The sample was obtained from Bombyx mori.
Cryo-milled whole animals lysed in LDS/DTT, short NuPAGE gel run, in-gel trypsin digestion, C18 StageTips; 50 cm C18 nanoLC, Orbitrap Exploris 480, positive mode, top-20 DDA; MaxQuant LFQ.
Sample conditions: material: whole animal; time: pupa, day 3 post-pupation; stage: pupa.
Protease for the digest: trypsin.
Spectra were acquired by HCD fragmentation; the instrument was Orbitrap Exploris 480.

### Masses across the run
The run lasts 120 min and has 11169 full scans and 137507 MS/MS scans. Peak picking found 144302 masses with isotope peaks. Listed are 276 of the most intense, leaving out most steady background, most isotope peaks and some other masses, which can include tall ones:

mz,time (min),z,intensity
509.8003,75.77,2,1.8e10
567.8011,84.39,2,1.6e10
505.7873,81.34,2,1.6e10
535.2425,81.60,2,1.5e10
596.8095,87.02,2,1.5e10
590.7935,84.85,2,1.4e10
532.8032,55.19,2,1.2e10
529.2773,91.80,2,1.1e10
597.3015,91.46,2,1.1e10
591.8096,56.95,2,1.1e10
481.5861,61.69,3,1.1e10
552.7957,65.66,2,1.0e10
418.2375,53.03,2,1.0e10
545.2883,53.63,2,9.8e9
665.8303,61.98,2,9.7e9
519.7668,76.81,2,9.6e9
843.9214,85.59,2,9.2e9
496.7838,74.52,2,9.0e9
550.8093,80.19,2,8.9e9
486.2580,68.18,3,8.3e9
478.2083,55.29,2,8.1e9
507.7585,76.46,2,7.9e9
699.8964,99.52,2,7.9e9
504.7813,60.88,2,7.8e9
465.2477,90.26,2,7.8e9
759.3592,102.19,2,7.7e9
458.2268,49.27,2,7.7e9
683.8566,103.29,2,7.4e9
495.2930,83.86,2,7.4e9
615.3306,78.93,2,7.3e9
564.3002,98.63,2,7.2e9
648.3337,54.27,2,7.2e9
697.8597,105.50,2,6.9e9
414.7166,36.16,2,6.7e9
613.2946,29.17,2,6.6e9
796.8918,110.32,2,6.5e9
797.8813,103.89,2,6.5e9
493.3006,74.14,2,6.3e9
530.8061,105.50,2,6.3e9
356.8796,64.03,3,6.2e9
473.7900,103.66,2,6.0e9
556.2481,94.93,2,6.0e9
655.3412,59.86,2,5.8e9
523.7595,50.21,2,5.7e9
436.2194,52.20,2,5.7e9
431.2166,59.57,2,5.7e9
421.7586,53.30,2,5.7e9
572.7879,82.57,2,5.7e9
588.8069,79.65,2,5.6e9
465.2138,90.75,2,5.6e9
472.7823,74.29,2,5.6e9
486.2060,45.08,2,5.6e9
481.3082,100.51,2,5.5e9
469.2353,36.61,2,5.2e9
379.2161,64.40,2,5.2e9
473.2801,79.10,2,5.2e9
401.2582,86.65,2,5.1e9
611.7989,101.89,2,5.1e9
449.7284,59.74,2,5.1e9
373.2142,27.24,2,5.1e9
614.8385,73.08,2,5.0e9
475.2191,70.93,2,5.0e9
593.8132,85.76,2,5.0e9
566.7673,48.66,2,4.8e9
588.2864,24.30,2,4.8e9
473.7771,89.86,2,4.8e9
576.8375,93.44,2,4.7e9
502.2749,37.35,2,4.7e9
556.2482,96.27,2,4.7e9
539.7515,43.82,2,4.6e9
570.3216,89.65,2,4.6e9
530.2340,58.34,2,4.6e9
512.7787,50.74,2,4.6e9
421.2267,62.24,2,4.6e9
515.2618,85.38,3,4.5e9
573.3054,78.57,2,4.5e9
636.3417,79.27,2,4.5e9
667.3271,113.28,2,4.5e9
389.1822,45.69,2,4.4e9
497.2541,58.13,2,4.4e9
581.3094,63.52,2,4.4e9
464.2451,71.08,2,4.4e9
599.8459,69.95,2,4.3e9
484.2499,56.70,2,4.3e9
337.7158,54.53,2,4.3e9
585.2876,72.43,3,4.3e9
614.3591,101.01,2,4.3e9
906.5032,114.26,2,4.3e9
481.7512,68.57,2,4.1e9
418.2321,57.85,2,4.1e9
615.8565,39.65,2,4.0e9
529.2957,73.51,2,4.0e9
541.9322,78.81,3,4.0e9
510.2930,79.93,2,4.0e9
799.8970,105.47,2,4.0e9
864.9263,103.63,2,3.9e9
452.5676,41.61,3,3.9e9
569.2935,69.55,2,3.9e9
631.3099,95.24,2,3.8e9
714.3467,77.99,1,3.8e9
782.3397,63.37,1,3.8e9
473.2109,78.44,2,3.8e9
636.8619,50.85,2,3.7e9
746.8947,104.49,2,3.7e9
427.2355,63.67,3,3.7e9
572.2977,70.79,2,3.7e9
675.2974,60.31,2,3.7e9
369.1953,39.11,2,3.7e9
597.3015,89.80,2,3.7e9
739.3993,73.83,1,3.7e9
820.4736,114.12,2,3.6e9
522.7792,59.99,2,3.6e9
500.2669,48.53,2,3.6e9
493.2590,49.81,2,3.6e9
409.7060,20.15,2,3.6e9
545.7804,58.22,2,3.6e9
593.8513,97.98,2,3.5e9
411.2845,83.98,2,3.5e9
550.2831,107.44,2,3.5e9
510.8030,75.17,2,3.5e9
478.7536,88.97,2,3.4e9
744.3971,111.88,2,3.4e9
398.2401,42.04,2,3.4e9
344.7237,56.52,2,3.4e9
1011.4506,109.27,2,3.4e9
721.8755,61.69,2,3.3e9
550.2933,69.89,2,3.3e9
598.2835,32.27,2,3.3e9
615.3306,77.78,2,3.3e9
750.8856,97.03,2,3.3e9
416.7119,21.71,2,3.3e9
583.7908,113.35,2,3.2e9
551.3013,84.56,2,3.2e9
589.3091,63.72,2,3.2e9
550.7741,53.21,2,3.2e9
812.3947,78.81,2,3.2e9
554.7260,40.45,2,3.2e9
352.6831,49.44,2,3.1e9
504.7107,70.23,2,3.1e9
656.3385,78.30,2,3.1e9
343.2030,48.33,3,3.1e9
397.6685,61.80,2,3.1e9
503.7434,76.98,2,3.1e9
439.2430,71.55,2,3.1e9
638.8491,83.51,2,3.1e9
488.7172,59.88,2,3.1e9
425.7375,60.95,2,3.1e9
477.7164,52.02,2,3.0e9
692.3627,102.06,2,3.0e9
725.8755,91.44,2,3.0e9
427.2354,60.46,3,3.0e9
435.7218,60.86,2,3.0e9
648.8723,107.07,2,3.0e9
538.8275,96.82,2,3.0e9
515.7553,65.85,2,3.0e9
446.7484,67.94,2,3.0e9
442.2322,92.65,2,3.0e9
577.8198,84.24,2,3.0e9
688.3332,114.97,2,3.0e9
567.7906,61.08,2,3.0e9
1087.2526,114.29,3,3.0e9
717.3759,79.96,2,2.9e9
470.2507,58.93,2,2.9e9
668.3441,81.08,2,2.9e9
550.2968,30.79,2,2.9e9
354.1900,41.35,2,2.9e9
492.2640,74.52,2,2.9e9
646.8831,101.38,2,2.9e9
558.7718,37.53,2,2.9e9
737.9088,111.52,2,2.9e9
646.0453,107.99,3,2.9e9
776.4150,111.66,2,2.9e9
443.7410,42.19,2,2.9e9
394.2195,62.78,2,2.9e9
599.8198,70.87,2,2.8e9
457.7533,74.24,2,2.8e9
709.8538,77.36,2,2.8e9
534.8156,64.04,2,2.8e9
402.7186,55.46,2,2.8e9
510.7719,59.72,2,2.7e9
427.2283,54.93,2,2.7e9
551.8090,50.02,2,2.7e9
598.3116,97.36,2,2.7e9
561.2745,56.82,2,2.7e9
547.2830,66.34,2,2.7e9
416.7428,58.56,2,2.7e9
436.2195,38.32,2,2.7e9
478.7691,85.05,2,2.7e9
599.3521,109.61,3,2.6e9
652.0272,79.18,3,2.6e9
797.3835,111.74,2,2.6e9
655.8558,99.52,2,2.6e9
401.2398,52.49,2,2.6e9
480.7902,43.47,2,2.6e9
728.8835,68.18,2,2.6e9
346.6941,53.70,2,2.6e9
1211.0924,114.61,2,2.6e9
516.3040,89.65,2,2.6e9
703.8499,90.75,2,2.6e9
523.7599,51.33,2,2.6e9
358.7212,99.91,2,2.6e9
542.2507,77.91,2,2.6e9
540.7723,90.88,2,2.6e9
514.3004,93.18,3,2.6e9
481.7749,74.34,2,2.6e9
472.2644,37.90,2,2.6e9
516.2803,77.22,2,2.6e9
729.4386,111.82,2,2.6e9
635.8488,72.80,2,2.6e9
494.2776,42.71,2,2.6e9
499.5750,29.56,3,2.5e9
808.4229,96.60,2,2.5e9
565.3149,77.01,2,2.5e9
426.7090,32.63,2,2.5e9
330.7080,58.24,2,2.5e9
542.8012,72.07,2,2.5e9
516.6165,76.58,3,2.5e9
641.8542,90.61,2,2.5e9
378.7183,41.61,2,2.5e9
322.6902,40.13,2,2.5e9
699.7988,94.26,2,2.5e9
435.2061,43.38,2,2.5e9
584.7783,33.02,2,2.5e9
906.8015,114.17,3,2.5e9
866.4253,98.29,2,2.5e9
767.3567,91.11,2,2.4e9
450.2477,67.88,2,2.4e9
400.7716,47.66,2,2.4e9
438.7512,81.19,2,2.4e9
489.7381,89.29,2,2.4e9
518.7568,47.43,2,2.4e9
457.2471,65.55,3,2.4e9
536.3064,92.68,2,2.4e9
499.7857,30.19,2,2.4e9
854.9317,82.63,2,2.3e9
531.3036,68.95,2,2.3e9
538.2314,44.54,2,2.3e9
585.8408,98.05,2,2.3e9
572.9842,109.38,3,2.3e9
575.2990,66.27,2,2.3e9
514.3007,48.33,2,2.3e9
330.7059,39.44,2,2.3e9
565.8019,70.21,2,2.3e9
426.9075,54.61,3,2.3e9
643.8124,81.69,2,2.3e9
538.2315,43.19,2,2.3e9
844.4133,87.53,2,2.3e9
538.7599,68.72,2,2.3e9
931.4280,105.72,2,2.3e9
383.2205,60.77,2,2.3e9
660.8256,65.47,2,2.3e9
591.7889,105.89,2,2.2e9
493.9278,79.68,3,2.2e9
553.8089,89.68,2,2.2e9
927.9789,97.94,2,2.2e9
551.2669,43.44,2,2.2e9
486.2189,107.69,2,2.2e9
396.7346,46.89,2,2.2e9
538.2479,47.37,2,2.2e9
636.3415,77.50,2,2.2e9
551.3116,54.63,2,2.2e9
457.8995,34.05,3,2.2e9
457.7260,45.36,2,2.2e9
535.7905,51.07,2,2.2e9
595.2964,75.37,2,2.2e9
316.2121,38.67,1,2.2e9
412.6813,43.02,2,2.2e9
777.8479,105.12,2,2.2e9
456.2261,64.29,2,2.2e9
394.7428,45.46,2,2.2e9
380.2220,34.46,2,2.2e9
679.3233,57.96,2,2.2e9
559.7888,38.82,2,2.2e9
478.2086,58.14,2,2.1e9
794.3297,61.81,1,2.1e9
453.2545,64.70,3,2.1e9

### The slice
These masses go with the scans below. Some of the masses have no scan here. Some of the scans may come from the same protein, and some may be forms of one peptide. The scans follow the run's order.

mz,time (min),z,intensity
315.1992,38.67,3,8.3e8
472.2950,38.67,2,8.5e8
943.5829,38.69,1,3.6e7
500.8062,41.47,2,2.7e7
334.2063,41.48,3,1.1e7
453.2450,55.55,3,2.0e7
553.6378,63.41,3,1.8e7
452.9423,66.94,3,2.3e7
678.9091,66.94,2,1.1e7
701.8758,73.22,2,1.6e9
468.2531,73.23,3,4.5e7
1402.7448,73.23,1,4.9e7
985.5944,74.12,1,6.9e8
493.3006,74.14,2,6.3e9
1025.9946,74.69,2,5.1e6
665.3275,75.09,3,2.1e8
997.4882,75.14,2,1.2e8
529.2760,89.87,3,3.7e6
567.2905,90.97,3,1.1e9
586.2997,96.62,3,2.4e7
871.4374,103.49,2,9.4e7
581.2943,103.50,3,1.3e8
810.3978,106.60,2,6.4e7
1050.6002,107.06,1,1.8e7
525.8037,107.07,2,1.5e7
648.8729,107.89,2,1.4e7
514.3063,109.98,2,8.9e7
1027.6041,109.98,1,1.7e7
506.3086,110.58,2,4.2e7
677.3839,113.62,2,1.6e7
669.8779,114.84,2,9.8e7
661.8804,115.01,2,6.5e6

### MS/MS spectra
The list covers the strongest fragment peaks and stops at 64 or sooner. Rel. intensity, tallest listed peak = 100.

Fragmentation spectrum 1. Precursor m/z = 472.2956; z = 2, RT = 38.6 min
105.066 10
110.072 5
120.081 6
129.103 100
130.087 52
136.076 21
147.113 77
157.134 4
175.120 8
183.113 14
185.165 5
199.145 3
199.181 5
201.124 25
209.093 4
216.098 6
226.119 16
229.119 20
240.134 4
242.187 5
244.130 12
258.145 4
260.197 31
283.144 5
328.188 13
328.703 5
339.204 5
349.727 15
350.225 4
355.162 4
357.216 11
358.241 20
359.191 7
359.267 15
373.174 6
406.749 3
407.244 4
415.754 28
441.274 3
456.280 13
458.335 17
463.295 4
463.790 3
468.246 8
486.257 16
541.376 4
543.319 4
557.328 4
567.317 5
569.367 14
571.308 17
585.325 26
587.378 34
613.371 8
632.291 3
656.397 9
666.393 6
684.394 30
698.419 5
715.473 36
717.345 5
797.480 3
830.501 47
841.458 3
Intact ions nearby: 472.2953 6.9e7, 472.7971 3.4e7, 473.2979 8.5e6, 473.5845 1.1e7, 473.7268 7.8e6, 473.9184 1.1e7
Assignment: LDKEVVIK (confident, 99%)
Identified fragments: y1-H2O at 129.10, y1-NH3 at 130.09, y1 at 147.11, int(VV) at 199.15, a2 at 201.12, b2 at 229.12, int(KE-H2O) at 240.13, y2-H2O at 242.19, int(DK) at 244.13, int(KE) at 258.15, y2 at 260.20, int(EVV) at 328.19, b3-H2O at 339.20, y6-NH3²⁺ at 349.73, int(DKE-H2O) at 355.16, b3 at 357.22, y6²⁺ at 358.24, y3 at 359.27, int(DKE) at 373.17, y7-H2O²⁺ at 406.75, y7-NH3²⁺ at 407.24, y7²⁺ at 415.75, int(EVVI) at 441.27, int(KEVV) at 456.28, y4 at 458.34, p-H2O²⁺ at 463.30, b4-H2O at 468.25, b4 at 486.26, a5 at 557.33, b5-H2O at 567.32, y5-H2O at 569.37, b5 at 585.33, y5 at 587.38, a6 at 656.40, b6 at 684.39, y6 at 715.47, b7 at 797.48, y7 at 830.50

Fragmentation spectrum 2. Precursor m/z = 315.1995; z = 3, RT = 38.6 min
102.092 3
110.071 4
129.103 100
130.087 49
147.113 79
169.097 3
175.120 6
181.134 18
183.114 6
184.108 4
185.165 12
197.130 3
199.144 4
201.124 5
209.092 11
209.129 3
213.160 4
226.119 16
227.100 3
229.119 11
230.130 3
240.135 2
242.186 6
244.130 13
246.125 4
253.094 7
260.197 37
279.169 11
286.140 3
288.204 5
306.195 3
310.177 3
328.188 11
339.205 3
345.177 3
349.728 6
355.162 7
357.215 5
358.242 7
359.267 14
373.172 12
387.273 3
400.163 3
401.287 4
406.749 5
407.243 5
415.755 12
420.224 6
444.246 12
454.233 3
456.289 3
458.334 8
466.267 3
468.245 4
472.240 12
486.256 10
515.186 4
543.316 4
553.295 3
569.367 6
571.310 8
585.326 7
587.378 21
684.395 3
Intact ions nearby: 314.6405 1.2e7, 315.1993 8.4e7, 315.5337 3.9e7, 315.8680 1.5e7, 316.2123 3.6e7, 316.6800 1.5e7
Same neutral mass as scan 1, in a different charge state and at about the same time. Shared peaks include scan 1's b6, y1, y2, y3, y4, y5, y6²⁺ and y7²⁺.
Assignment: LDKEVVIK (confident, 99%)
Identified fragments: y1-H2O at 129.10, y1-NH3 at 130.09, y1 at 147.11, int(VI-CO) at 185.17, int(VV) at 199.14, a2 at 201.12, int(VI) at 213.16, b2 at 229.12, y2-H2O at 242.19, int(DK) at 244.13, y2 at 260.20, int(EVV-H2O) at 310.18, int(EVV) at 328.19, b3-H2O at 339.21, y6-NH3²⁺ at 349.73, int(DKE-H2O) at 355.16, b3 at 357.22, y6²⁺ at 358.24, y3 at 359.27, int(DKE) at 373.17, y7-H2O²⁺ at 406.75, y7-NH3²⁺ at 407.24, y7²⁺ at 415.76, y4 at 458.33, b4-H2O at 468.25, int(DKEV) at 472.24, b4 at 486.26, y5-H2O at 569.37, b5 at 585.33, y5 at 587.38, b6 at 684.40

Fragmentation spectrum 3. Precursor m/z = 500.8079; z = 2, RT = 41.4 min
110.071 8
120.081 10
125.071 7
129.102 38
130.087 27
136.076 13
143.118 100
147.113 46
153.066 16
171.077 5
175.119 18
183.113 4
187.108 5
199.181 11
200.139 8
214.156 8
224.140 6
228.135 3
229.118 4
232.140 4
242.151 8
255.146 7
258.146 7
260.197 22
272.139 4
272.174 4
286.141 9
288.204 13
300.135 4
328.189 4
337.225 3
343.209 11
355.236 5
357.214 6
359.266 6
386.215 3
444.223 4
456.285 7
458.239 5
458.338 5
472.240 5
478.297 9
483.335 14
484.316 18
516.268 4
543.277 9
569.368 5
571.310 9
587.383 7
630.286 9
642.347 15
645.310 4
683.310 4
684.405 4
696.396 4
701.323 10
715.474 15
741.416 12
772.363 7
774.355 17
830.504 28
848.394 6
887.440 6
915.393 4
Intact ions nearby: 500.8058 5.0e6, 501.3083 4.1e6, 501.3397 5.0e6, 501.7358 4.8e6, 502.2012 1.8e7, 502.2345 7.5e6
Against scan 2, the neutral mass is about 57.02 Da heavier. The peaks in common include scan 2's y1, y2, y3, y4 and y5. Shifted by that mass: scan 2's b2 to 286.14, b4 to 543.28, b5 to 642.35, b6 to 741.42.
Assignment: [Carbamidomethyl]-LDKEVVIK (fairly confident, 90%)
Identified fragments: y1-H2O at 129.10, y1-NH3 at 130.09, a1 at 143.12, y1 at 147.11, int(EV) at 229.12, a2 at 258.15, y2 at 260.20, b4²⁺ at 272.14, b2 at 286.14, int(EVV) at 328.19, int(KEV) at 357.21, y3 at 359.27, int(KEVV) at 456.29, y4 at 458.34, int(DKEV) at 472.24, b4 at 543.28, y5-H2O at 569.37, y5 at 587.38, b5 at 642.35, y6 at 715.47, b6 at 741.42, y7 at 830.50

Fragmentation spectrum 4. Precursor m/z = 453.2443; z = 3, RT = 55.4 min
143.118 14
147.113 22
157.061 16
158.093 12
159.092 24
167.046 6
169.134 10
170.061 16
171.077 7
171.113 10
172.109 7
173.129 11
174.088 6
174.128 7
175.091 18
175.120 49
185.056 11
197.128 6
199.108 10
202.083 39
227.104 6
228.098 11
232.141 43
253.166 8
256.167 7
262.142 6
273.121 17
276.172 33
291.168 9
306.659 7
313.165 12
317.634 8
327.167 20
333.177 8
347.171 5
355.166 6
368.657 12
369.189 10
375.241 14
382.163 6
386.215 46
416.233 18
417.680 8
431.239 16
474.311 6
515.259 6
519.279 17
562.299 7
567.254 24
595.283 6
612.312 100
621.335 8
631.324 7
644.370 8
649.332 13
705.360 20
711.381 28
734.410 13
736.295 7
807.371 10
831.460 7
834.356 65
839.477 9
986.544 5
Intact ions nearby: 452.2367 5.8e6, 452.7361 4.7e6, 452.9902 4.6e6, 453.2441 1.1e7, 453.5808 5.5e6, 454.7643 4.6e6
Assignment: SNAVFKVPEPNR (confident, 99%)
Identified fragments: y1-NH3 at 158.09, a2 at 174.09, y1 at 175.12, b2-NH3 at 185.06, b2 at 202.08, b3 at 273.12, y5²⁺ at 306.66, b4-NH3 at 355.17, y3-NH3 at 369.19, int(VFK) at 375.24, y3 at 386.22, int(VFKV) at 474.31, y4 at 515.26, y5-NH3 at 595.28, y5 at 612.31, y6 at 711.38, y7 at 839.48, y8 at 986.54

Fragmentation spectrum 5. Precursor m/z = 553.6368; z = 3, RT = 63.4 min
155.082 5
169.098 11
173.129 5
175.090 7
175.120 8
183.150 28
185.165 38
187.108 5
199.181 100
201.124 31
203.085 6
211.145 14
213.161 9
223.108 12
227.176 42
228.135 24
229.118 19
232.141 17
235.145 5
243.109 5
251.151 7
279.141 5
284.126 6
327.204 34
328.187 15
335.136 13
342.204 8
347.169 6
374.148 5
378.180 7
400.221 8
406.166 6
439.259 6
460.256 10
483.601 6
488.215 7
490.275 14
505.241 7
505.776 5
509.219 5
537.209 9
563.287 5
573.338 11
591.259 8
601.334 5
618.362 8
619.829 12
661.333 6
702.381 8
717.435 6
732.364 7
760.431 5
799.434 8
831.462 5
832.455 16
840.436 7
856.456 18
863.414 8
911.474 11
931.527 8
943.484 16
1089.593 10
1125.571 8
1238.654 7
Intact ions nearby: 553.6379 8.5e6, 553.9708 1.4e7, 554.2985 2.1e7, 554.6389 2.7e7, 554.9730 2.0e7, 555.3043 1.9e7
Assignment: VIDLEGTVDVQSK[Carbamidomethyl]AK (leaning, 65%); VIDLEGTVDVQSKAK[Carbamidomethyl] (doubtful, 5%)
Too few site-determining ions to place the modification firmly.
Identified fragments (best match): a2 at 185.17, y2-NH3 at 201.12, b2 at 213.16, b3 at 328.19, y5-NH3 at 601.33, y5 at 618.36, y6 at 717.44, y7 at 832.46, y8 at 931.53, y10 at 1089.59

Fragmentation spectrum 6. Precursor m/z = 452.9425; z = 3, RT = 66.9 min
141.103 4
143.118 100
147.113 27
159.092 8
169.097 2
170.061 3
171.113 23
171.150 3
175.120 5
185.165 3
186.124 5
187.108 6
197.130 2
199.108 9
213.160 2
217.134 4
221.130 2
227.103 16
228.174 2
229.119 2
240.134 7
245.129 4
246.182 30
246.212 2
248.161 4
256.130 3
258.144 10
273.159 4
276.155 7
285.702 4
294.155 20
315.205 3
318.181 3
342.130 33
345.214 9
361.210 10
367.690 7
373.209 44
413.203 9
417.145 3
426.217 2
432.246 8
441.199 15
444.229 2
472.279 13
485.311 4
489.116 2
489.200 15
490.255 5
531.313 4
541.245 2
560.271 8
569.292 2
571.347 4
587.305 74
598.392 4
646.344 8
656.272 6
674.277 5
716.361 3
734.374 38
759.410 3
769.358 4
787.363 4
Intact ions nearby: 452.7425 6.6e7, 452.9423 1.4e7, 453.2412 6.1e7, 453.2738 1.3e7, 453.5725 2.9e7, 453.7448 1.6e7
Assignment: VSK[Carbamidomethyl]LLLDVSPTK (doubtful, 30%)
Identified fragments: y1 at 147.11, b2-H2O at 169.10, b2 at 187.11, y2 at 248.16, y3 at 345.21, y4 at 432.25, b4 at 485.31, y5 at 531.31, b5 at 598.39, y6 at 646.34

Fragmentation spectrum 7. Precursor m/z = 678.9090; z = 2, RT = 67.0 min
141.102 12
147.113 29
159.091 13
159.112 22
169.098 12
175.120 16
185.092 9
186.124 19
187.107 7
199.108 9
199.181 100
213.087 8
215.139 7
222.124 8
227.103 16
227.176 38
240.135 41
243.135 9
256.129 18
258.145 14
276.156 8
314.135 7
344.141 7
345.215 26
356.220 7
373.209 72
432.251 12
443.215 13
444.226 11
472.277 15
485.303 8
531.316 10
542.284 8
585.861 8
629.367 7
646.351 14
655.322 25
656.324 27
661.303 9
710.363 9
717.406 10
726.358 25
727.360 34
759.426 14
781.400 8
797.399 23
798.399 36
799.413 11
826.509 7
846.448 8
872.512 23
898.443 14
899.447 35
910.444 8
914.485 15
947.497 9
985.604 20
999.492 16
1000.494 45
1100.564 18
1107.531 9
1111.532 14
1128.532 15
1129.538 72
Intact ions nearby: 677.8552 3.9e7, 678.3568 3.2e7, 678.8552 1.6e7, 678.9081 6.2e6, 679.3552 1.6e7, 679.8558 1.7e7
Assignment: VSK[Carbamidomethyl]LLLDVSPTK (fairly confident, 90%)
Identified fragments: y1 at 147.11, a2 at 159.11, b2-H2O at 169.10, b2 at 187.11, y3 at 345.22, y4 at 432.25, b4 at 485.30, y5 at 531.32, y10²⁺ at 585.86, y11²⁺ at 629.37, y6 at 646.35, y7 at 759.43, b7 at 826.51, y8 at 872.51, y9 at 985.60

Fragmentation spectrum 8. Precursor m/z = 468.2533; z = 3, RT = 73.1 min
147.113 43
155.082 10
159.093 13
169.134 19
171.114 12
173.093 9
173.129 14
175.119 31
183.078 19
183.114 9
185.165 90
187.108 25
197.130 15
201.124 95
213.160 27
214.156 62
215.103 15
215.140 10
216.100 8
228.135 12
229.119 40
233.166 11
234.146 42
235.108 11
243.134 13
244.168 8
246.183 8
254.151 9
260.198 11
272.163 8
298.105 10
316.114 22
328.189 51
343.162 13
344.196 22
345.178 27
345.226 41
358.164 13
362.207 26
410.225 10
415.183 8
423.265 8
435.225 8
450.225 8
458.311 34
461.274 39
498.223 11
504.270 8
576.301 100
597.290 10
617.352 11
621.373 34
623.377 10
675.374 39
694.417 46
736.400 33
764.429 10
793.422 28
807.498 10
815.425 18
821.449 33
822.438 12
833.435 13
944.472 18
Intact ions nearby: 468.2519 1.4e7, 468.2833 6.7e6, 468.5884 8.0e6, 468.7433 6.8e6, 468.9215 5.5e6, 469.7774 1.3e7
Assignment: VIDLEGTVDVQSK (confident, 99%)
Identified fragments: y1 at 147.11, y3-NH3²⁺ at 173.09, a2 at 185.17, b2 at 213.16, y2 at 234.15, b3 at 328.19, int(DVQ) at 343.16, y3-H2O at 344.20, y3-NH3 at 345.18, int(DLE) at 358.16, y3 at 362.21, int(DLEG) at 415.18, b4-H2O at 423.27, y4 at 461.27, y5 at 576.30, y6 at 675.37, y8-H2O at 815.43, y8 at 833.44, y9-H2O at 944.47

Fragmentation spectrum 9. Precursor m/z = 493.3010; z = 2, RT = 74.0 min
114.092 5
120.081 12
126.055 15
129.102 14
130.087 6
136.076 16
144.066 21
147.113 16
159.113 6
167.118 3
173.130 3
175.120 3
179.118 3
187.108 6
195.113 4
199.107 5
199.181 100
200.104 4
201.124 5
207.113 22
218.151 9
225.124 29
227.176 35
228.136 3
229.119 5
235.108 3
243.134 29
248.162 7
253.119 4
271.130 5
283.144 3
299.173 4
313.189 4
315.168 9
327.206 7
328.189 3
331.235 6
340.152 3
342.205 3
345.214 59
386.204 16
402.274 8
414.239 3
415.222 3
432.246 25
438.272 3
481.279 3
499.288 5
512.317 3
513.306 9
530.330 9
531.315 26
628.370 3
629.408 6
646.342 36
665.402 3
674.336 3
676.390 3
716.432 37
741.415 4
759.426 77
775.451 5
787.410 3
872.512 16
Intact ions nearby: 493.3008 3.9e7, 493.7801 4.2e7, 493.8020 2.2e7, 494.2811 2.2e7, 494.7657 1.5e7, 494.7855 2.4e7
Compared with scan 7, this peptide measures about 371.22 Da lighter. Shared peaks include that scan's y1, y3, y4, y5, y6, y7 and y8.
Assignment: LLLDVSPTK (confident, 99%)
Identified fragments: y1-H2O at 129.10, y1-NH3 at 130.09, y1 at 147.11, int(VS-CO) at 159.11, int(VS) at 187.11, int(PT) at 199.11, a2 at 199.18, int(LD-CO) at 201.12, b2 at 227.18, int(LD) at 229.12, y2 at 248.16, y3-H2O at 327.21, y3-NH3 at 328.19, int(LLD) at 342.21, y3 at 345.21, y4-H2O at 414.24, y4-NH3 at 415.22, y4 at 432.25, y5-H2O at 513.31, y5 at 531.32, y6 at 646.34, y7-H2O at 741.42, y7 at 759.43, y8 at 872.51

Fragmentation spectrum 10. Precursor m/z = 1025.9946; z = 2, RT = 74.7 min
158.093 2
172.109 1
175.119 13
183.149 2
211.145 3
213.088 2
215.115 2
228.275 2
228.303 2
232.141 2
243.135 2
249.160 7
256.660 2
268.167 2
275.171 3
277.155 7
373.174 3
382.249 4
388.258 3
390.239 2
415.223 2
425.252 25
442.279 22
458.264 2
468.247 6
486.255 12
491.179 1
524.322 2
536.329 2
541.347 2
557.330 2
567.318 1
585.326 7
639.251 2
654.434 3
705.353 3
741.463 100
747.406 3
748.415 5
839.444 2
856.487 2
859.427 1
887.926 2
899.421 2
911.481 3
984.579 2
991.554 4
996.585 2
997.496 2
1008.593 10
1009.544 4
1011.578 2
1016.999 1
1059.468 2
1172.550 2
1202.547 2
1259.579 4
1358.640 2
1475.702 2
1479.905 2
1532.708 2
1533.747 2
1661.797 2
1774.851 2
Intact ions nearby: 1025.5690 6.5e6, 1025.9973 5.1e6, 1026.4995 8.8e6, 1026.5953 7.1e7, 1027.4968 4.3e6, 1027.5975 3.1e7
Assignment: YILESSVSLC[Carbamidomethyl]H[Carbamidomethyl]SSLGADR (leaning, 75%)
Identified fragments: y1-NH3 at 158.09, y1 at 175.12, a2 at 249.16, b2 at 277.16, b3 at 390.24, y7 at 705.35, y16²⁺ at 887.93, y8 at 899.42, p-H2O²⁺ at 1017.00, y9 at 1059.47, y10 at 1172.55, y11 at 1259.58, y12 at 1358.64, y14 at 1532.71, y16 at 1774.85

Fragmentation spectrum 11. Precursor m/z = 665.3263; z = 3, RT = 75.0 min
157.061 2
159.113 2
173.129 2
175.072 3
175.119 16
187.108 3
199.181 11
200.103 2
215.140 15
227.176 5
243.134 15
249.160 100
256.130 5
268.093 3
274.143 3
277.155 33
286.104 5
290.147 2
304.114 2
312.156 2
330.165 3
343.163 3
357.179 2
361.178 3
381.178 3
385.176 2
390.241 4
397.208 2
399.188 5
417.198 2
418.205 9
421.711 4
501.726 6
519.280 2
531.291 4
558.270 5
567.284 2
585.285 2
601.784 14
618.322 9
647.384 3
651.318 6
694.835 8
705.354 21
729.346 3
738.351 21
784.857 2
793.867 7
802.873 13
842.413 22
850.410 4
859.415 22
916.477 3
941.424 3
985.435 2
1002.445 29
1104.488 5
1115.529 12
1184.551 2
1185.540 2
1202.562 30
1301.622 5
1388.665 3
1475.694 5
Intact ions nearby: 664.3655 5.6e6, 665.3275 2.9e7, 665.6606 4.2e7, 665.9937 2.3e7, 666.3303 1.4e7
Assignment: YILESSVSLC[Carbamidomethyl]HSSLGADR (confident, 99%)
Identified fragments: int(SS-H2O) at 157.06, int(SV-CO) at 159.11, int(SS) at 175.07, y1 at 175.12, int(SV) at 187.11, int(IL-CO) at 199.18, int(LE-CO) at 215.14, int(IL) at 227.18, int(LE) at 243.13, a2 at 249.16, int(SSV-H2O) at 256.13, int(SSV) at 274.14, b2 at 277.16, int(ESS-H2O) at 286.10, y2 at 290.15, int(ESS) at 304.11, int(LES-H2O) at 312.16, int(LES) at 330.17, int(LGAD) at 357.18, b3 at 390.24, int(LESS) at 417.20, y4 at 418.21, y8²⁺ at 421.71, y9²⁺ at 501.73, b4 at 519.28, y5 at 531.29, y10²⁺ at 558.27, y11²⁺ at 601.78, y6 at 618.32, y12²⁺ at 651.32, y13²⁺ at 694.84, y7 at 705.35, y14-H2O²⁺ at 729.35, y14²⁺ at 738.35, y15-H2O²⁺ at 793.87, y15²⁺ at 802.87, y8 at 842.41, y16-H2O²⁺ at 850.41, y16²⁺ at 859.42, y9 at 1002.45, y10 at 1115.53, y11-H2O at 1184.55, y11-NH3 at 1185.54, y11 at 1202.56, y12 at 1301.62, y13 at 1388.67, y14 at 1475.69

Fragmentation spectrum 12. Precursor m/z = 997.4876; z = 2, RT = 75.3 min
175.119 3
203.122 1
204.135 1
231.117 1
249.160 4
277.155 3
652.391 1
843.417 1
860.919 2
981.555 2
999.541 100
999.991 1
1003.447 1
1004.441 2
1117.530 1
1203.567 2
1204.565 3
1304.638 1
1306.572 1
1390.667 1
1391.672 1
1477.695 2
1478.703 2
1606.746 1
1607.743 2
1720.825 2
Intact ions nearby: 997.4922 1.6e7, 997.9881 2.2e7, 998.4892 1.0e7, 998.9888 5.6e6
Assignment: YILESSVSLC[Carbamidomethyl]HSSLGADR (tentative, 60%)
Identified fragments: y1 at 175.12, a2 at 249.16, b2 at 277.16

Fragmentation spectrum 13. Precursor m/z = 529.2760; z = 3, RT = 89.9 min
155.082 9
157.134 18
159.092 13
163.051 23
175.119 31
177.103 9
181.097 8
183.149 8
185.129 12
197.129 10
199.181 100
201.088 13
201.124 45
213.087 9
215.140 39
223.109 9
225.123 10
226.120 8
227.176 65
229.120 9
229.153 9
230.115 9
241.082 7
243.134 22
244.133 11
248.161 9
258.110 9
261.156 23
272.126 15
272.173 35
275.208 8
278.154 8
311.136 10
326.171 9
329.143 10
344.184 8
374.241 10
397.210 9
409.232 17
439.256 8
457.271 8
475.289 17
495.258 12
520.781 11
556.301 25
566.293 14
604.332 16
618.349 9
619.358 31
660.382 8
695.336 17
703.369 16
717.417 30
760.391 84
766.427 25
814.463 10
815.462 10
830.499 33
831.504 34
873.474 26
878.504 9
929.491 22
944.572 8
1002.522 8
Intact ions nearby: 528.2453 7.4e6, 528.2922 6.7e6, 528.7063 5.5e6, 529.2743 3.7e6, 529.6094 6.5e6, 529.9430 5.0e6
Assignment: QEAIAAEIGFFHPR (confident, 99%)
Identified fragments: y1 at 175.12, a2 at 230.12, b2-NH3 at 241.08, b2 at 258.11, int(AAE) at 272.13, y2 at 272.17, b3-H2O at 311.14, b3 at 329.14, y3 at 409.23, b5-H2O at 495.26, y4 at 556.30, b6-H2O at 566.29, b7-H2O at 695.34, y5 at 703.37, y6 at 760.39, y7 at 873.47, y8 at 1002.52

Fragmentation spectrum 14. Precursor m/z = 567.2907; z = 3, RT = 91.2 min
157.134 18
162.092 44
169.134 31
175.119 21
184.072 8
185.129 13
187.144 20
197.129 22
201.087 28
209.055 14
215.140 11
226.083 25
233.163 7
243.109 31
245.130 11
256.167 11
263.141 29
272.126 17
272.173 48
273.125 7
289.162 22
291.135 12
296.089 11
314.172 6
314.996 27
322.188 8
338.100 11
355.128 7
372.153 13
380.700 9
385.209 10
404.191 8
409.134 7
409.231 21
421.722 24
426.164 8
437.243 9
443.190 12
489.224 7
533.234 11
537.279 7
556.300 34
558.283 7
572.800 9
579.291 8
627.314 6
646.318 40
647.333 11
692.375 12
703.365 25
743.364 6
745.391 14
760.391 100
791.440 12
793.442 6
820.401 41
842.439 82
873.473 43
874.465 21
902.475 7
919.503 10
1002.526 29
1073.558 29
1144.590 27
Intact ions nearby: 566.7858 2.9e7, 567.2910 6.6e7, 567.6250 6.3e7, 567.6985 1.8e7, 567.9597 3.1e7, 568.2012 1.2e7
Compared with scan 13, this peptide measures about 114.04 Da heavier. Recurring here: that scan's y1, y2, y3, y4, y5, y6, y7 and y8. Shifted by that mass: scan 13's b2 to 372.15 (b3 here), b3 to 443.19 (b4 here).
Assignment: NQEAIAAEIGFFHPR (confident, 99%)
Identified fragments: int(AI-CO) at 157.13, y1 at 175.12, int(AI) at 185.13, int(EA) at 201.09, b2-NH3 at 226.08, b2 at 243.11, int(AIA) at 256.17, int(AAE) at 272.13, y2 at 272.17, int(EAI) at 314.17, b3-NH3 at 355.13, b3 at 372.15, y6²⁺ at 380.70, int(EAIA) at 385.21, y3 at 409.23, b4-NH3 at 426.16, y7²⁺ at 437.24, b4 at 443.19, int(GFFH) at 489.22, y9²⁺ at 537.28, y4 at 556.30, y10²⁺ at 572.80, b6 at 627.31, y5 at 703.37, y6-NH3 at 743.36, y6 at 760.39, y7 at 873.47, y8 at 1002.53, y9 at 1073.56, y10 at 1144.59

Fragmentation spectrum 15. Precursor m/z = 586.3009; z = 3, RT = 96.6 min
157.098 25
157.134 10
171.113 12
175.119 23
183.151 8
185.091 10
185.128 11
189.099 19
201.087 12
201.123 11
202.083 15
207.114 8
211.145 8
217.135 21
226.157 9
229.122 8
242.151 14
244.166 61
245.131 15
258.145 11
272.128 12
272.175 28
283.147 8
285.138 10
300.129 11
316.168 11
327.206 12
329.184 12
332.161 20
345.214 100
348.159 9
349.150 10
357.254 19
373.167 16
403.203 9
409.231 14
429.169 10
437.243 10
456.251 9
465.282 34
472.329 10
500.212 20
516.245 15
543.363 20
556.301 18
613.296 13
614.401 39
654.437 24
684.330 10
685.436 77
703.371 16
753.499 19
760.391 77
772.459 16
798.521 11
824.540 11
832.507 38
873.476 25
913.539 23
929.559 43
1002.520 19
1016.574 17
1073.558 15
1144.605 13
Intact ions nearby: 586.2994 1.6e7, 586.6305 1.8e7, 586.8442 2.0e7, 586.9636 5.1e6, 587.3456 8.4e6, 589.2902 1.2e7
Relative to scan 14, this peptide measures about 57.03 Da heavier. Shared peaks include that scan's y4, y5, y6, y7, y7²⁺, y8, y9 and y10. Moved by the same mass: scan 14's b4 to 500.21, b6 to 684.33.
Assignment: [Carbamidomethyl]-NQEAIAAEIGFFHPR (leaning, 75%)
Identified fragments: y1 at 175.12, y2 at 272.18, b2 at 300.13, int(AIAA) at 327.21, y3 at 409.23, b3 at 429.17, y7²⁺ at 437.24, b4 at 500.21, y4 at 556.30, b5 at 613.30, b6 at 684.33, y5 at 703.37, y6 at 760.39, y7 at 873.48, y8 at 1002.52, y9 at 1073.56, y10 at 1144.61

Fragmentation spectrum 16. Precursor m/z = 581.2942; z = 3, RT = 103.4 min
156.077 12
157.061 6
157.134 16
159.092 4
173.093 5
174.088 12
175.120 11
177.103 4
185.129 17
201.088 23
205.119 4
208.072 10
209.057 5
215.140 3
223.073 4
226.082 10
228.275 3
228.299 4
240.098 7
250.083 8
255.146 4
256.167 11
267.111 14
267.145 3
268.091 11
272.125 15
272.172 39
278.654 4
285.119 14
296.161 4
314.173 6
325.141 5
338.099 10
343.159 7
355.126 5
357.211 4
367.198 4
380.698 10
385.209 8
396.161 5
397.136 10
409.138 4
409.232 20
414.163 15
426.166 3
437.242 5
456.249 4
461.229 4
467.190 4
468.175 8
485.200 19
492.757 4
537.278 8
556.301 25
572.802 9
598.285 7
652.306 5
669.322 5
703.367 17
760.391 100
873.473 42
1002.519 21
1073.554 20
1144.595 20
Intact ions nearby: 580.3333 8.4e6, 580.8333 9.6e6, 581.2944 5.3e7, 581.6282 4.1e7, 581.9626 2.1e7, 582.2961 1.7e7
Against scan 14, the neutral mass is about 42.01 Da heavier. Shared peaks include that scan's y6²⁺, y7, y7²⁺, y8, y9, y9²⁺, y10 and y10²⁺. Shifted by that mass: that scan's b2 to 285.12, b3 to 414.16, b4 to 485.20, b6 to 669.32.
Assignment: [Acetyl]-NQEAIAAEIGFFHPR (fairly confident, 90%)
Identified fragments: b1 at 157.06, int(AI-CO) at 157.13, int(EA-CO) at 173.09, y1 at 175.12, int(AI) at 185.13, int(EA) at 201.09, y3²⁺ at 205.12, y2-NH3 at 255.15, int(AIA) at 256.17, b2-H2O at 267.11, b2-NH3 at 268.09, int(AAE) at 272.13, y2 at 272.17, y4²⁺ at 278.65, b2 at 285.12, int(EAI-H2O) at 296.16, int(EAI) at 314.17, y6²⁺ at 380.70, int(EAIA) at 385.21, b3-NH3 at 397.14, y3 at 409.23, b3 at 414.16, y7²⁺ at 437.24, b4-H2O at 467.19, b4-NH3 at 468.18, b4 at 485.20, y8-H2O²⁺ at 492.76, y9²⁺ at 537.28, y4 at 556.30, y10²⁺ at 572.80, b5 at 598.29, b6 at 669.32, y5 at 703.37, y6 at 760.39, y7 at 873.47, y8 at 1002.52, y9 at 1073.55, y10 at 1144.60

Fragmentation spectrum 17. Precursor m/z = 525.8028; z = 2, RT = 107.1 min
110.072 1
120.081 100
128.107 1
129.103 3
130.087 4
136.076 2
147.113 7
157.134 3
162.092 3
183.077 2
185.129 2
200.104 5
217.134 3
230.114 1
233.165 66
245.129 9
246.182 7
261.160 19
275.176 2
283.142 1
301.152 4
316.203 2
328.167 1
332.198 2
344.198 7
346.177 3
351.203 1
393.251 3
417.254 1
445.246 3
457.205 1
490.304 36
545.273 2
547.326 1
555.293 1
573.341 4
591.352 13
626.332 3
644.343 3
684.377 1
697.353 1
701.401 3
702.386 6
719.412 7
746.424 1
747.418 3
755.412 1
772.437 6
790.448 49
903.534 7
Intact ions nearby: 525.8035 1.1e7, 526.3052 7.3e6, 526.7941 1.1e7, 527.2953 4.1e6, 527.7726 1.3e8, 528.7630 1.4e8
Assignment: FLAQTPFVK (confident, 99%)
Identified fragments: Imm-F at 120.08, y1-H2O at 129.10, y1-NH3 at 130.09, y1 at 147.11, int(LA-CO) at 157.13, int(LA) at 185.13, int(AQ) at 200.10, int(PF-CO) at 217.13, int(QT) at 230.11, a2 at 233.17, int(PF) at 245.13, y2 at 246.18, b2 at 261.16, int(AQT-H2O) at 283.14, int(AQT) at 301.15, int(TPF-H2O) at 328.17, b3 at 332.20, int(PFV) at 344.20, int(TPF) at 346.18, y6-H2O²⁺ at 351.20, y3 at 393.25, int(TPFV) at 445.25, y4 at 490.30, y5-H2O at 573.34, y5 at 591.35, y6-H2O at 701.40, y6-NH3 at 702.39, y6 at 719.41, y7-H2O at 772.44, y7 at 790.45, y8 at 903.53

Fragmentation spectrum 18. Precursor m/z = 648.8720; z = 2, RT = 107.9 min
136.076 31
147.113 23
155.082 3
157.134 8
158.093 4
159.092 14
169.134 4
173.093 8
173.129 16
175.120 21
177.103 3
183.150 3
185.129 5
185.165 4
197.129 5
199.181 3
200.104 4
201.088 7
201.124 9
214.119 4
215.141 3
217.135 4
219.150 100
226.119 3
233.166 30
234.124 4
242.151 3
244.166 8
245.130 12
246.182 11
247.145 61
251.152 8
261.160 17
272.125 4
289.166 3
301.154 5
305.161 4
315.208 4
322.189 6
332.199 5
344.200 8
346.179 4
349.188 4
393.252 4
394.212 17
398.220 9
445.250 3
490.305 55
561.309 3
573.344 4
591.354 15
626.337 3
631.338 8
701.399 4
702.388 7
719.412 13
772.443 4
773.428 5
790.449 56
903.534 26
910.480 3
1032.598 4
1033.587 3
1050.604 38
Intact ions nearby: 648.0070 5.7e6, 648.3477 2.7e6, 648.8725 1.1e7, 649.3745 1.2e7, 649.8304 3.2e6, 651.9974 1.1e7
Compared with scan 17, this peptide measures about 246.14 Da heavier. Shared peaks include scan 17's y1, y2, y3, y4, y5, y6, y7 and y8.
Assignment: FVFLAQTPFVK (confident, 99%)
Identified fragments: y1 at 147.11, int(LA-CO) at 157.13, int(LA) at 185.13, int(AQ) at 200.10, int(PF-CO) at 217.14, a2 at 219.15, int(FL-CO) at 233.17, int(PF) at 245.13, y2 at 246.18, b2 at 247.15, int(FL) at 261.16, int(AQT) at 301.15, int(FLA) at 332.20, int(PFV) at 344.20, int(TPF) at 346.18, y3 at 393.25, b3 at 394.21, int(TPFV) at 445.25, y4 at 490.31, y5-H2O at 573.34, y5 at 591.35, y6-H2O at 701.40, y6-NH3 at 702.39, y6 at 719.41, y7-H2O at 772.44, y7-NH3 at 773.43, y7 at 790.45, y8 at 903.53, y9-H2O at 1032.60, y9 at 1050.60

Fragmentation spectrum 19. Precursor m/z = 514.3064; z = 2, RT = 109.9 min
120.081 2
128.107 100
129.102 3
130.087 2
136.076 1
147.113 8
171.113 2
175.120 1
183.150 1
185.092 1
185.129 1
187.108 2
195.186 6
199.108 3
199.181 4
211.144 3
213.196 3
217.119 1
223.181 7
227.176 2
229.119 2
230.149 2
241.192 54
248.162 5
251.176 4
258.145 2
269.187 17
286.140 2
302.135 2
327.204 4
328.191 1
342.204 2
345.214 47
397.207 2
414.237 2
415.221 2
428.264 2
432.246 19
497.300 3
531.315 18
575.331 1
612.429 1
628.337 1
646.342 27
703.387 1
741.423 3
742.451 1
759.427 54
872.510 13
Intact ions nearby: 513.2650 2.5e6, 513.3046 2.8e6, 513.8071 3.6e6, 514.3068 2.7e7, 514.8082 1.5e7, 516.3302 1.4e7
Compared with scan 9, this peptide measures about 42.01 Da heavier. Shared peaks include that scan's y1, y2, y3, y4, y5, y6, y7 and y8. Shifted by that mass: that scan's b2 to 269.19.
Assignment: [Acetyl]-LLLDVSPTK (fairly confident, 85%)
Identified fragments: a1 at 128.11, y1-H2O at 129.10, y1-NH3 at 130.09, y1 at 147.11, int(PT-CO) at 171.11, int(SP) at 185.09, int(VS) at 187.11, int(PT) at 199.11, int(LL-CO) at 199.18, int(LL) at 227.18, int(LD) at 229.12, y2-H2O at 230.15, a2 at 241.19, y2 at 248.16, b2-H2O at 251.18, b2 at 269.19, int(SPT) at 286.14, int(DVS) at 302.14, y3-H2O at 327.20, y3-NH3 at 328.19, int(LLD) at 342.20, y3 at 345.21, y4-H2O at 414.24, y4-NH3 at 415.22, y4 at 432.25, b4 at 497.30, y5 at 531.32, y6-H2O at 628.34, y6 at 646.34, y7-H2O at 741.42, y7 at 759.43, y8 at 872.51

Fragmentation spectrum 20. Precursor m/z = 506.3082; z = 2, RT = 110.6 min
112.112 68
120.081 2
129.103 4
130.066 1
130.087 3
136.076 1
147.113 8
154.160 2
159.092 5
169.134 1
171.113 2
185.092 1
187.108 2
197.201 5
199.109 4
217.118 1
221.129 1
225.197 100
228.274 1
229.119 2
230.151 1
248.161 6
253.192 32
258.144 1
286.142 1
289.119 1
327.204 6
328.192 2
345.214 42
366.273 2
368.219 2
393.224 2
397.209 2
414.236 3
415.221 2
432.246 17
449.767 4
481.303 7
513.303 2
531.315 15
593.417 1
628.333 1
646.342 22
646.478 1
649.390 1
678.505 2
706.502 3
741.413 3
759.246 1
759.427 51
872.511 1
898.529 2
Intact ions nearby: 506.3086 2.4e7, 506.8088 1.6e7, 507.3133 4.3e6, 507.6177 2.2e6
Against scan 9, this peptide measures about 26.01 Da heavier. The peaks in common include that scan's y1, y2, y3, y4, y5, y6, y7 and y8. Shifted by that mass: that scan's b2 to 253.19.
Assignment: [Delta:H(2)C(2)]-LLLDVSPTK (fairly confident, 85%)
Identified fragments: a1 at 112.11, y1-H2O at 129.10, y1-NH3 at 130.09, y1 at 147.11, int(PT-CO) at 171.11, int(SP) at 185.09, int(VS) at 187.11, int(PT) at 199.11, a2 at 225.20, int(LD) at 229.12, y2-H2O at 230.15, y2 at 248.16, b2 at 253.19, int(SPT) at 286.14, y3-H2O at 327.20, y3 at 345.21, b3 at 366.27, y4-H2O at 414.24, y4-NH3 at 415.22, y4 at 432.25, b4 at 481.30, y5-H2O at 513.30, y5 at 531.32, y6-H2O at 628.33, y6 at 646.34, b6-H2O at 649.39, y7-H2O at 741.41, y7 at 759.43, y8 at 872.51

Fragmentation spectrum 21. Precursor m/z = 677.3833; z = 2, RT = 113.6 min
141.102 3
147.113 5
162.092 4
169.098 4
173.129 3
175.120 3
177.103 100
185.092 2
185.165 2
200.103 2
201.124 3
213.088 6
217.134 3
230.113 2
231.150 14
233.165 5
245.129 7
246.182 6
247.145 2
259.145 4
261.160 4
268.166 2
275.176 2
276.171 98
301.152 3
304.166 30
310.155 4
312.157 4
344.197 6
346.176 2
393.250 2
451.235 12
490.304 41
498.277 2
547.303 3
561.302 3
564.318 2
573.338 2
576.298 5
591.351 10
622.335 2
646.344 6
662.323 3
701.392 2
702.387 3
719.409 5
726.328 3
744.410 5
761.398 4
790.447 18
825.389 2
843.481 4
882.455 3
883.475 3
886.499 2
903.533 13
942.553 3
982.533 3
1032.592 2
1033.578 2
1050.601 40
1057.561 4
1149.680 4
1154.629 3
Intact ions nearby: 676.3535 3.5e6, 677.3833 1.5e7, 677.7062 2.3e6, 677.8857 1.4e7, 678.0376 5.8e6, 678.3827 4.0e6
Relative to scan 18, the neutral mass is about 57.02 Da heavier. The peaks in common include that scan's y2, y3, y4, y5, y6, y7, y8 and y9. Moved by the same mass: scan 18's b2 to 304.17, b3 to 451.24.
Assignment: [Carbamidomethyl]-FVFLAQTPFVK (leaning, 70%)
Identified fragments: y1 at 147.11, a1 at 177.10, int(AQ) at 200.10, int(PF-CO) at 217.13, int(QT) at 230.11, int(FL-CO) at 233.17, int(PF) at 245.13, y2 at 246.18, int(VF) at 247.15, int(FL) at 261.16, a2 at 276.17, int(AQT) at 301.15, b2 at 304.17, int(PFV) at 344.20, int(TPF) at 346.18, y3 at 393.25, b3 at 451.24, y4 at 490.30, b4 at 564.32, y5-H2O at 573.34, y5 at 591.35, y6-NH3 at 702.39, y6 at 719.41, y7 at 790.45, y8-NH3 at 886.50, y8 at 903.53, y9-H2O at 1032.59, y9-NH3 at 1033.58, y9 at 1050.60

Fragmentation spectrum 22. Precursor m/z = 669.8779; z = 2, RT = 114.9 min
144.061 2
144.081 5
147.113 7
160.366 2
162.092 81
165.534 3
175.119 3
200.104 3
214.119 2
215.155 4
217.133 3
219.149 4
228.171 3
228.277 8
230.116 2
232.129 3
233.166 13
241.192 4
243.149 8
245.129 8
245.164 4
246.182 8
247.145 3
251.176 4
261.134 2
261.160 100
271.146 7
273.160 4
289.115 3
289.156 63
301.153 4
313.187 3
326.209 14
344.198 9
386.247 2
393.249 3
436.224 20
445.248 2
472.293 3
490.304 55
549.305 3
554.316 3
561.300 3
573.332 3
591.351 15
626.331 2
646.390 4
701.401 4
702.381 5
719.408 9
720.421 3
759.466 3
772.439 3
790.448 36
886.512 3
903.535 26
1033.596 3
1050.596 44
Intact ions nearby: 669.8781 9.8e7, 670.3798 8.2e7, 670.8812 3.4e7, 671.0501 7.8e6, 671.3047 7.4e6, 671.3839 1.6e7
Relative to scan 18, this peptide measures about 42.01 Da heavier. Recurring here: scan 18's y2, y3, y4, y5, y6, y7, y8 and y9. Shifted by that mass: scan 18's b2 to 289.16, b3 to 436.22.
Assignment: [Acetyl]-FVFLAQTPFVK (leaning, 80%)
Identified fragments: y1 at 147.11, a1 at 162.09, int(AQ) at 200.10, int(PF-CO) at 217.13, int(VF-CO) at 219.15, y2-H2O at 228.17, int(QT) at 230.12, int(PF) at 245.13, y2 at 246.18, int(VF) at 247.15, a2 at 261.16, b2-H2O at 271.15, b2 at 289.16, int(AQT) at 301.15, int(LAQ) at 313.19, int(PFV) at 344.20, y3 at 393.25, b3 at 436.22, int(TPFV) at 445.25, y4-H2O at 472.29, y4 at 490.30, b4 at 549.31, y5 at 591.35, y6-H2O at 701.40, y6-NH3 at 702.38, y6 at 719.41, y7-H2O at 772.44, y7 at 790.45, y8-NH3 at 886.51, y8 at 903.54, y9 at 1050.60

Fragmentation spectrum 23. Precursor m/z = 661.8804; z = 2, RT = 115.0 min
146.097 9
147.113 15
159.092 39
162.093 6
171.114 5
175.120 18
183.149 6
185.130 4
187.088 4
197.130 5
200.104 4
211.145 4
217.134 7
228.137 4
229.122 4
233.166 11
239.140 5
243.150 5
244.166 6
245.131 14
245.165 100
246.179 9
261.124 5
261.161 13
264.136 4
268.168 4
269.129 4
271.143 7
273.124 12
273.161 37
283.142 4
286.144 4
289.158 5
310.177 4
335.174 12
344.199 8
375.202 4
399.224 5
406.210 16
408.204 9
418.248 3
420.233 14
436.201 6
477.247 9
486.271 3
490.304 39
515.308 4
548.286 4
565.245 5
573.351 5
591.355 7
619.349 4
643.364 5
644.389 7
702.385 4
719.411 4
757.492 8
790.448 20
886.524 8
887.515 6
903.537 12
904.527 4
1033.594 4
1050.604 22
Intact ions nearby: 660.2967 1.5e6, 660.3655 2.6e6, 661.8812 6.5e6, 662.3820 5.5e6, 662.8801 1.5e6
Against scan 18, the neutral mass is about 26.02 Da heavier. Recurring here: scan 18's y1, y2, y4, y5, y6, y7, y8 and y9. Shifted by that mass: that scan's b2 to 273.16, b3 to 420.23.
Assignment: [Delta:H(2)C(2)]-FVFLAQTPFVK (leaning, 80%)
Identified fragments: a1 at 146.10, y1 at 147.11, int(LA) at 185.13, int(AQ) at 200.10, int(PF-CO) at 217.13, int(FL-CO) at 233.17, int(PF) at 245.13, a2 at 245.17, y2 at 246.18, int(FL) at 261.16, b2 at 273.16, int(PFV) at 344.20, b3 at 420.23, y4 at 490.30, b4-H2O at 515.31, y5 at 591.36, y6-NH3 at 702.39, y6 at 719.41, y7 at 790.45, y8 at 903.54, y9 at 1050.60

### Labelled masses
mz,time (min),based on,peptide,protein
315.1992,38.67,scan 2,LDKEVVIK,Apolipophorins (A0A8R2AHC4)
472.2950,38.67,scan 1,LDKEVVIK,Apolipophorins (A0A8R2AHC4)
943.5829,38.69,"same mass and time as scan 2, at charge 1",LDKEVVIK,Apolipophorins (A0A8R2AHC4)
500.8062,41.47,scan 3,[Carbamidomethyl]-LDKEVVIK,Apolipophorins (A0A8R2AHC4)
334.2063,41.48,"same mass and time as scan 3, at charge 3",[Carbamidomethyl]-LDKEVVIK,Apolipophorins (A0A8R2AHC4)
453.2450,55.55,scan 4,SNAVFKVPEPNR,Apolipophorins (A0A8R2AHC4)
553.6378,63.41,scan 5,VIDLEGTVDVQSK[Carbamidomethyl]AK (uncertain),"Apolipophorins (A0A8R2AHC4), if the peptide is right"
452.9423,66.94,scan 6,VSK[Carbamidomethyl]LLLDVSPTK (only a guess),"Apolipophorins (A0A8R2AHC4), if the peptide is right"
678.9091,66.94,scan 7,VSK[Carbamidomethyl]LLLDVSPTK,Apolipophorins (A0A8R2AHC4)
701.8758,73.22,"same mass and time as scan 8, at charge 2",VIDLEGTVDVQSK,Apolipophorins (A0A8R2AHC4)
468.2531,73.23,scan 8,VIDLEGTVDVQSK,Apolipophorins (A0A8R2AHC4)
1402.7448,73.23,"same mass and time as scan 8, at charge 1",VIDLEGTVDVQSK,Apolipophorins (A0A8R2AHC4)
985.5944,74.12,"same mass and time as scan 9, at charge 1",LLLDVSPTK,Apolipophorins (A0A8R2AHC4)
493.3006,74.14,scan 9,LLLDVSPTK,Apolipophorins (A0A8R2AHC4)
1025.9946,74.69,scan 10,YILESSVSLC[Carbamidomethyl]H[Carbamidomethyl]SSLGADR (uncertain),"Apolipophorins (A0A8R2AHC4), if the peptide is right"
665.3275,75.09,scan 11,YILESSVSLC[Carbamidomethyl]HSSLGADR,Apolipophorins (A0A8R2AHC4)
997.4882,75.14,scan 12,YILESSVSLC[Carbamidomethyl]HSSLGADR (uncertain),"Apolipophorins (A0A8R2AHC4), if the peptide is right"
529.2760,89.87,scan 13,QEAIAAEIGFFHPR,Apolipophorins (A0A8R2AHC4)
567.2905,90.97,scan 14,NQEAIAAEIGFFHPR,Apolipophorins (A0A8R2AHC4)
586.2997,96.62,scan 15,[Carbamidomethyl]-NQEAIAAEIGFFHPR (uncertain),"Apolipophorins (A0A8R2AHC4), if the peptide is right"
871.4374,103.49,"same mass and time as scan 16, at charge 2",[Acetyl]-NQEAIAAEIGFFHPR,Apolipophorins (A0A8R2AHC4)
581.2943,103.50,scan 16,[Acetyl]-NQEAIAAEIGFFHPR,Apolipophorins (A0A8R2AHC4)
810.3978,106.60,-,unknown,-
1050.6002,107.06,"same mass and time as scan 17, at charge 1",FLAQTPFVK,Apolipophorins (A0A8R2AHC4)
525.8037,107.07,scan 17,FLAQTPFVK,Apolipophorins (A0A8R2AHC4)
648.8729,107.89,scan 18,FVFLAQTPFVK,Apolipophorins (A0A8R2AHC4)
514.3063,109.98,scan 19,[Acetyl]-LLLDVSPTK,Apolipophorins (A0A8R2AHC4)
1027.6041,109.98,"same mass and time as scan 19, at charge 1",[Acetyl]-LLLDVSPTK,Apolipophorins (A0A8R2AHC4)
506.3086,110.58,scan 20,[Delta:H(2)C(2)]-LLLDVSPTK,Apolipophorins (A0A8R2AHC4)
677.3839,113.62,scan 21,[Carbamidomethyl]-FVFLAQTPFVK (uncertain),"Apolipophorins (A0A8R2AHC4), if the peptide is right"
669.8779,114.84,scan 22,[Acetyl]-FVFLAQTPFVK (uncertain),"Apolipophorins (A0A8R2AHC4), if the peptide is right"
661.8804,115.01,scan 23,[Delta:H(2)C(2)]-FVFLAQTPFVK (uncertain),"Apolipophorins (A0A8R2AHC4), if the peptide is right"

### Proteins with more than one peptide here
- Scans 1, 2, 3, 4, 7, 8, 9, 11, 13, 14, 16, 17, 18, 19 and 20: 10 peptides of Apolipophorins (A0A8R2AHC4). These scans cover residues 2203-2291 of its 3317 residues. Scans 5, 6, 10, 12, 15, 21, 22 and 23 may belong here too.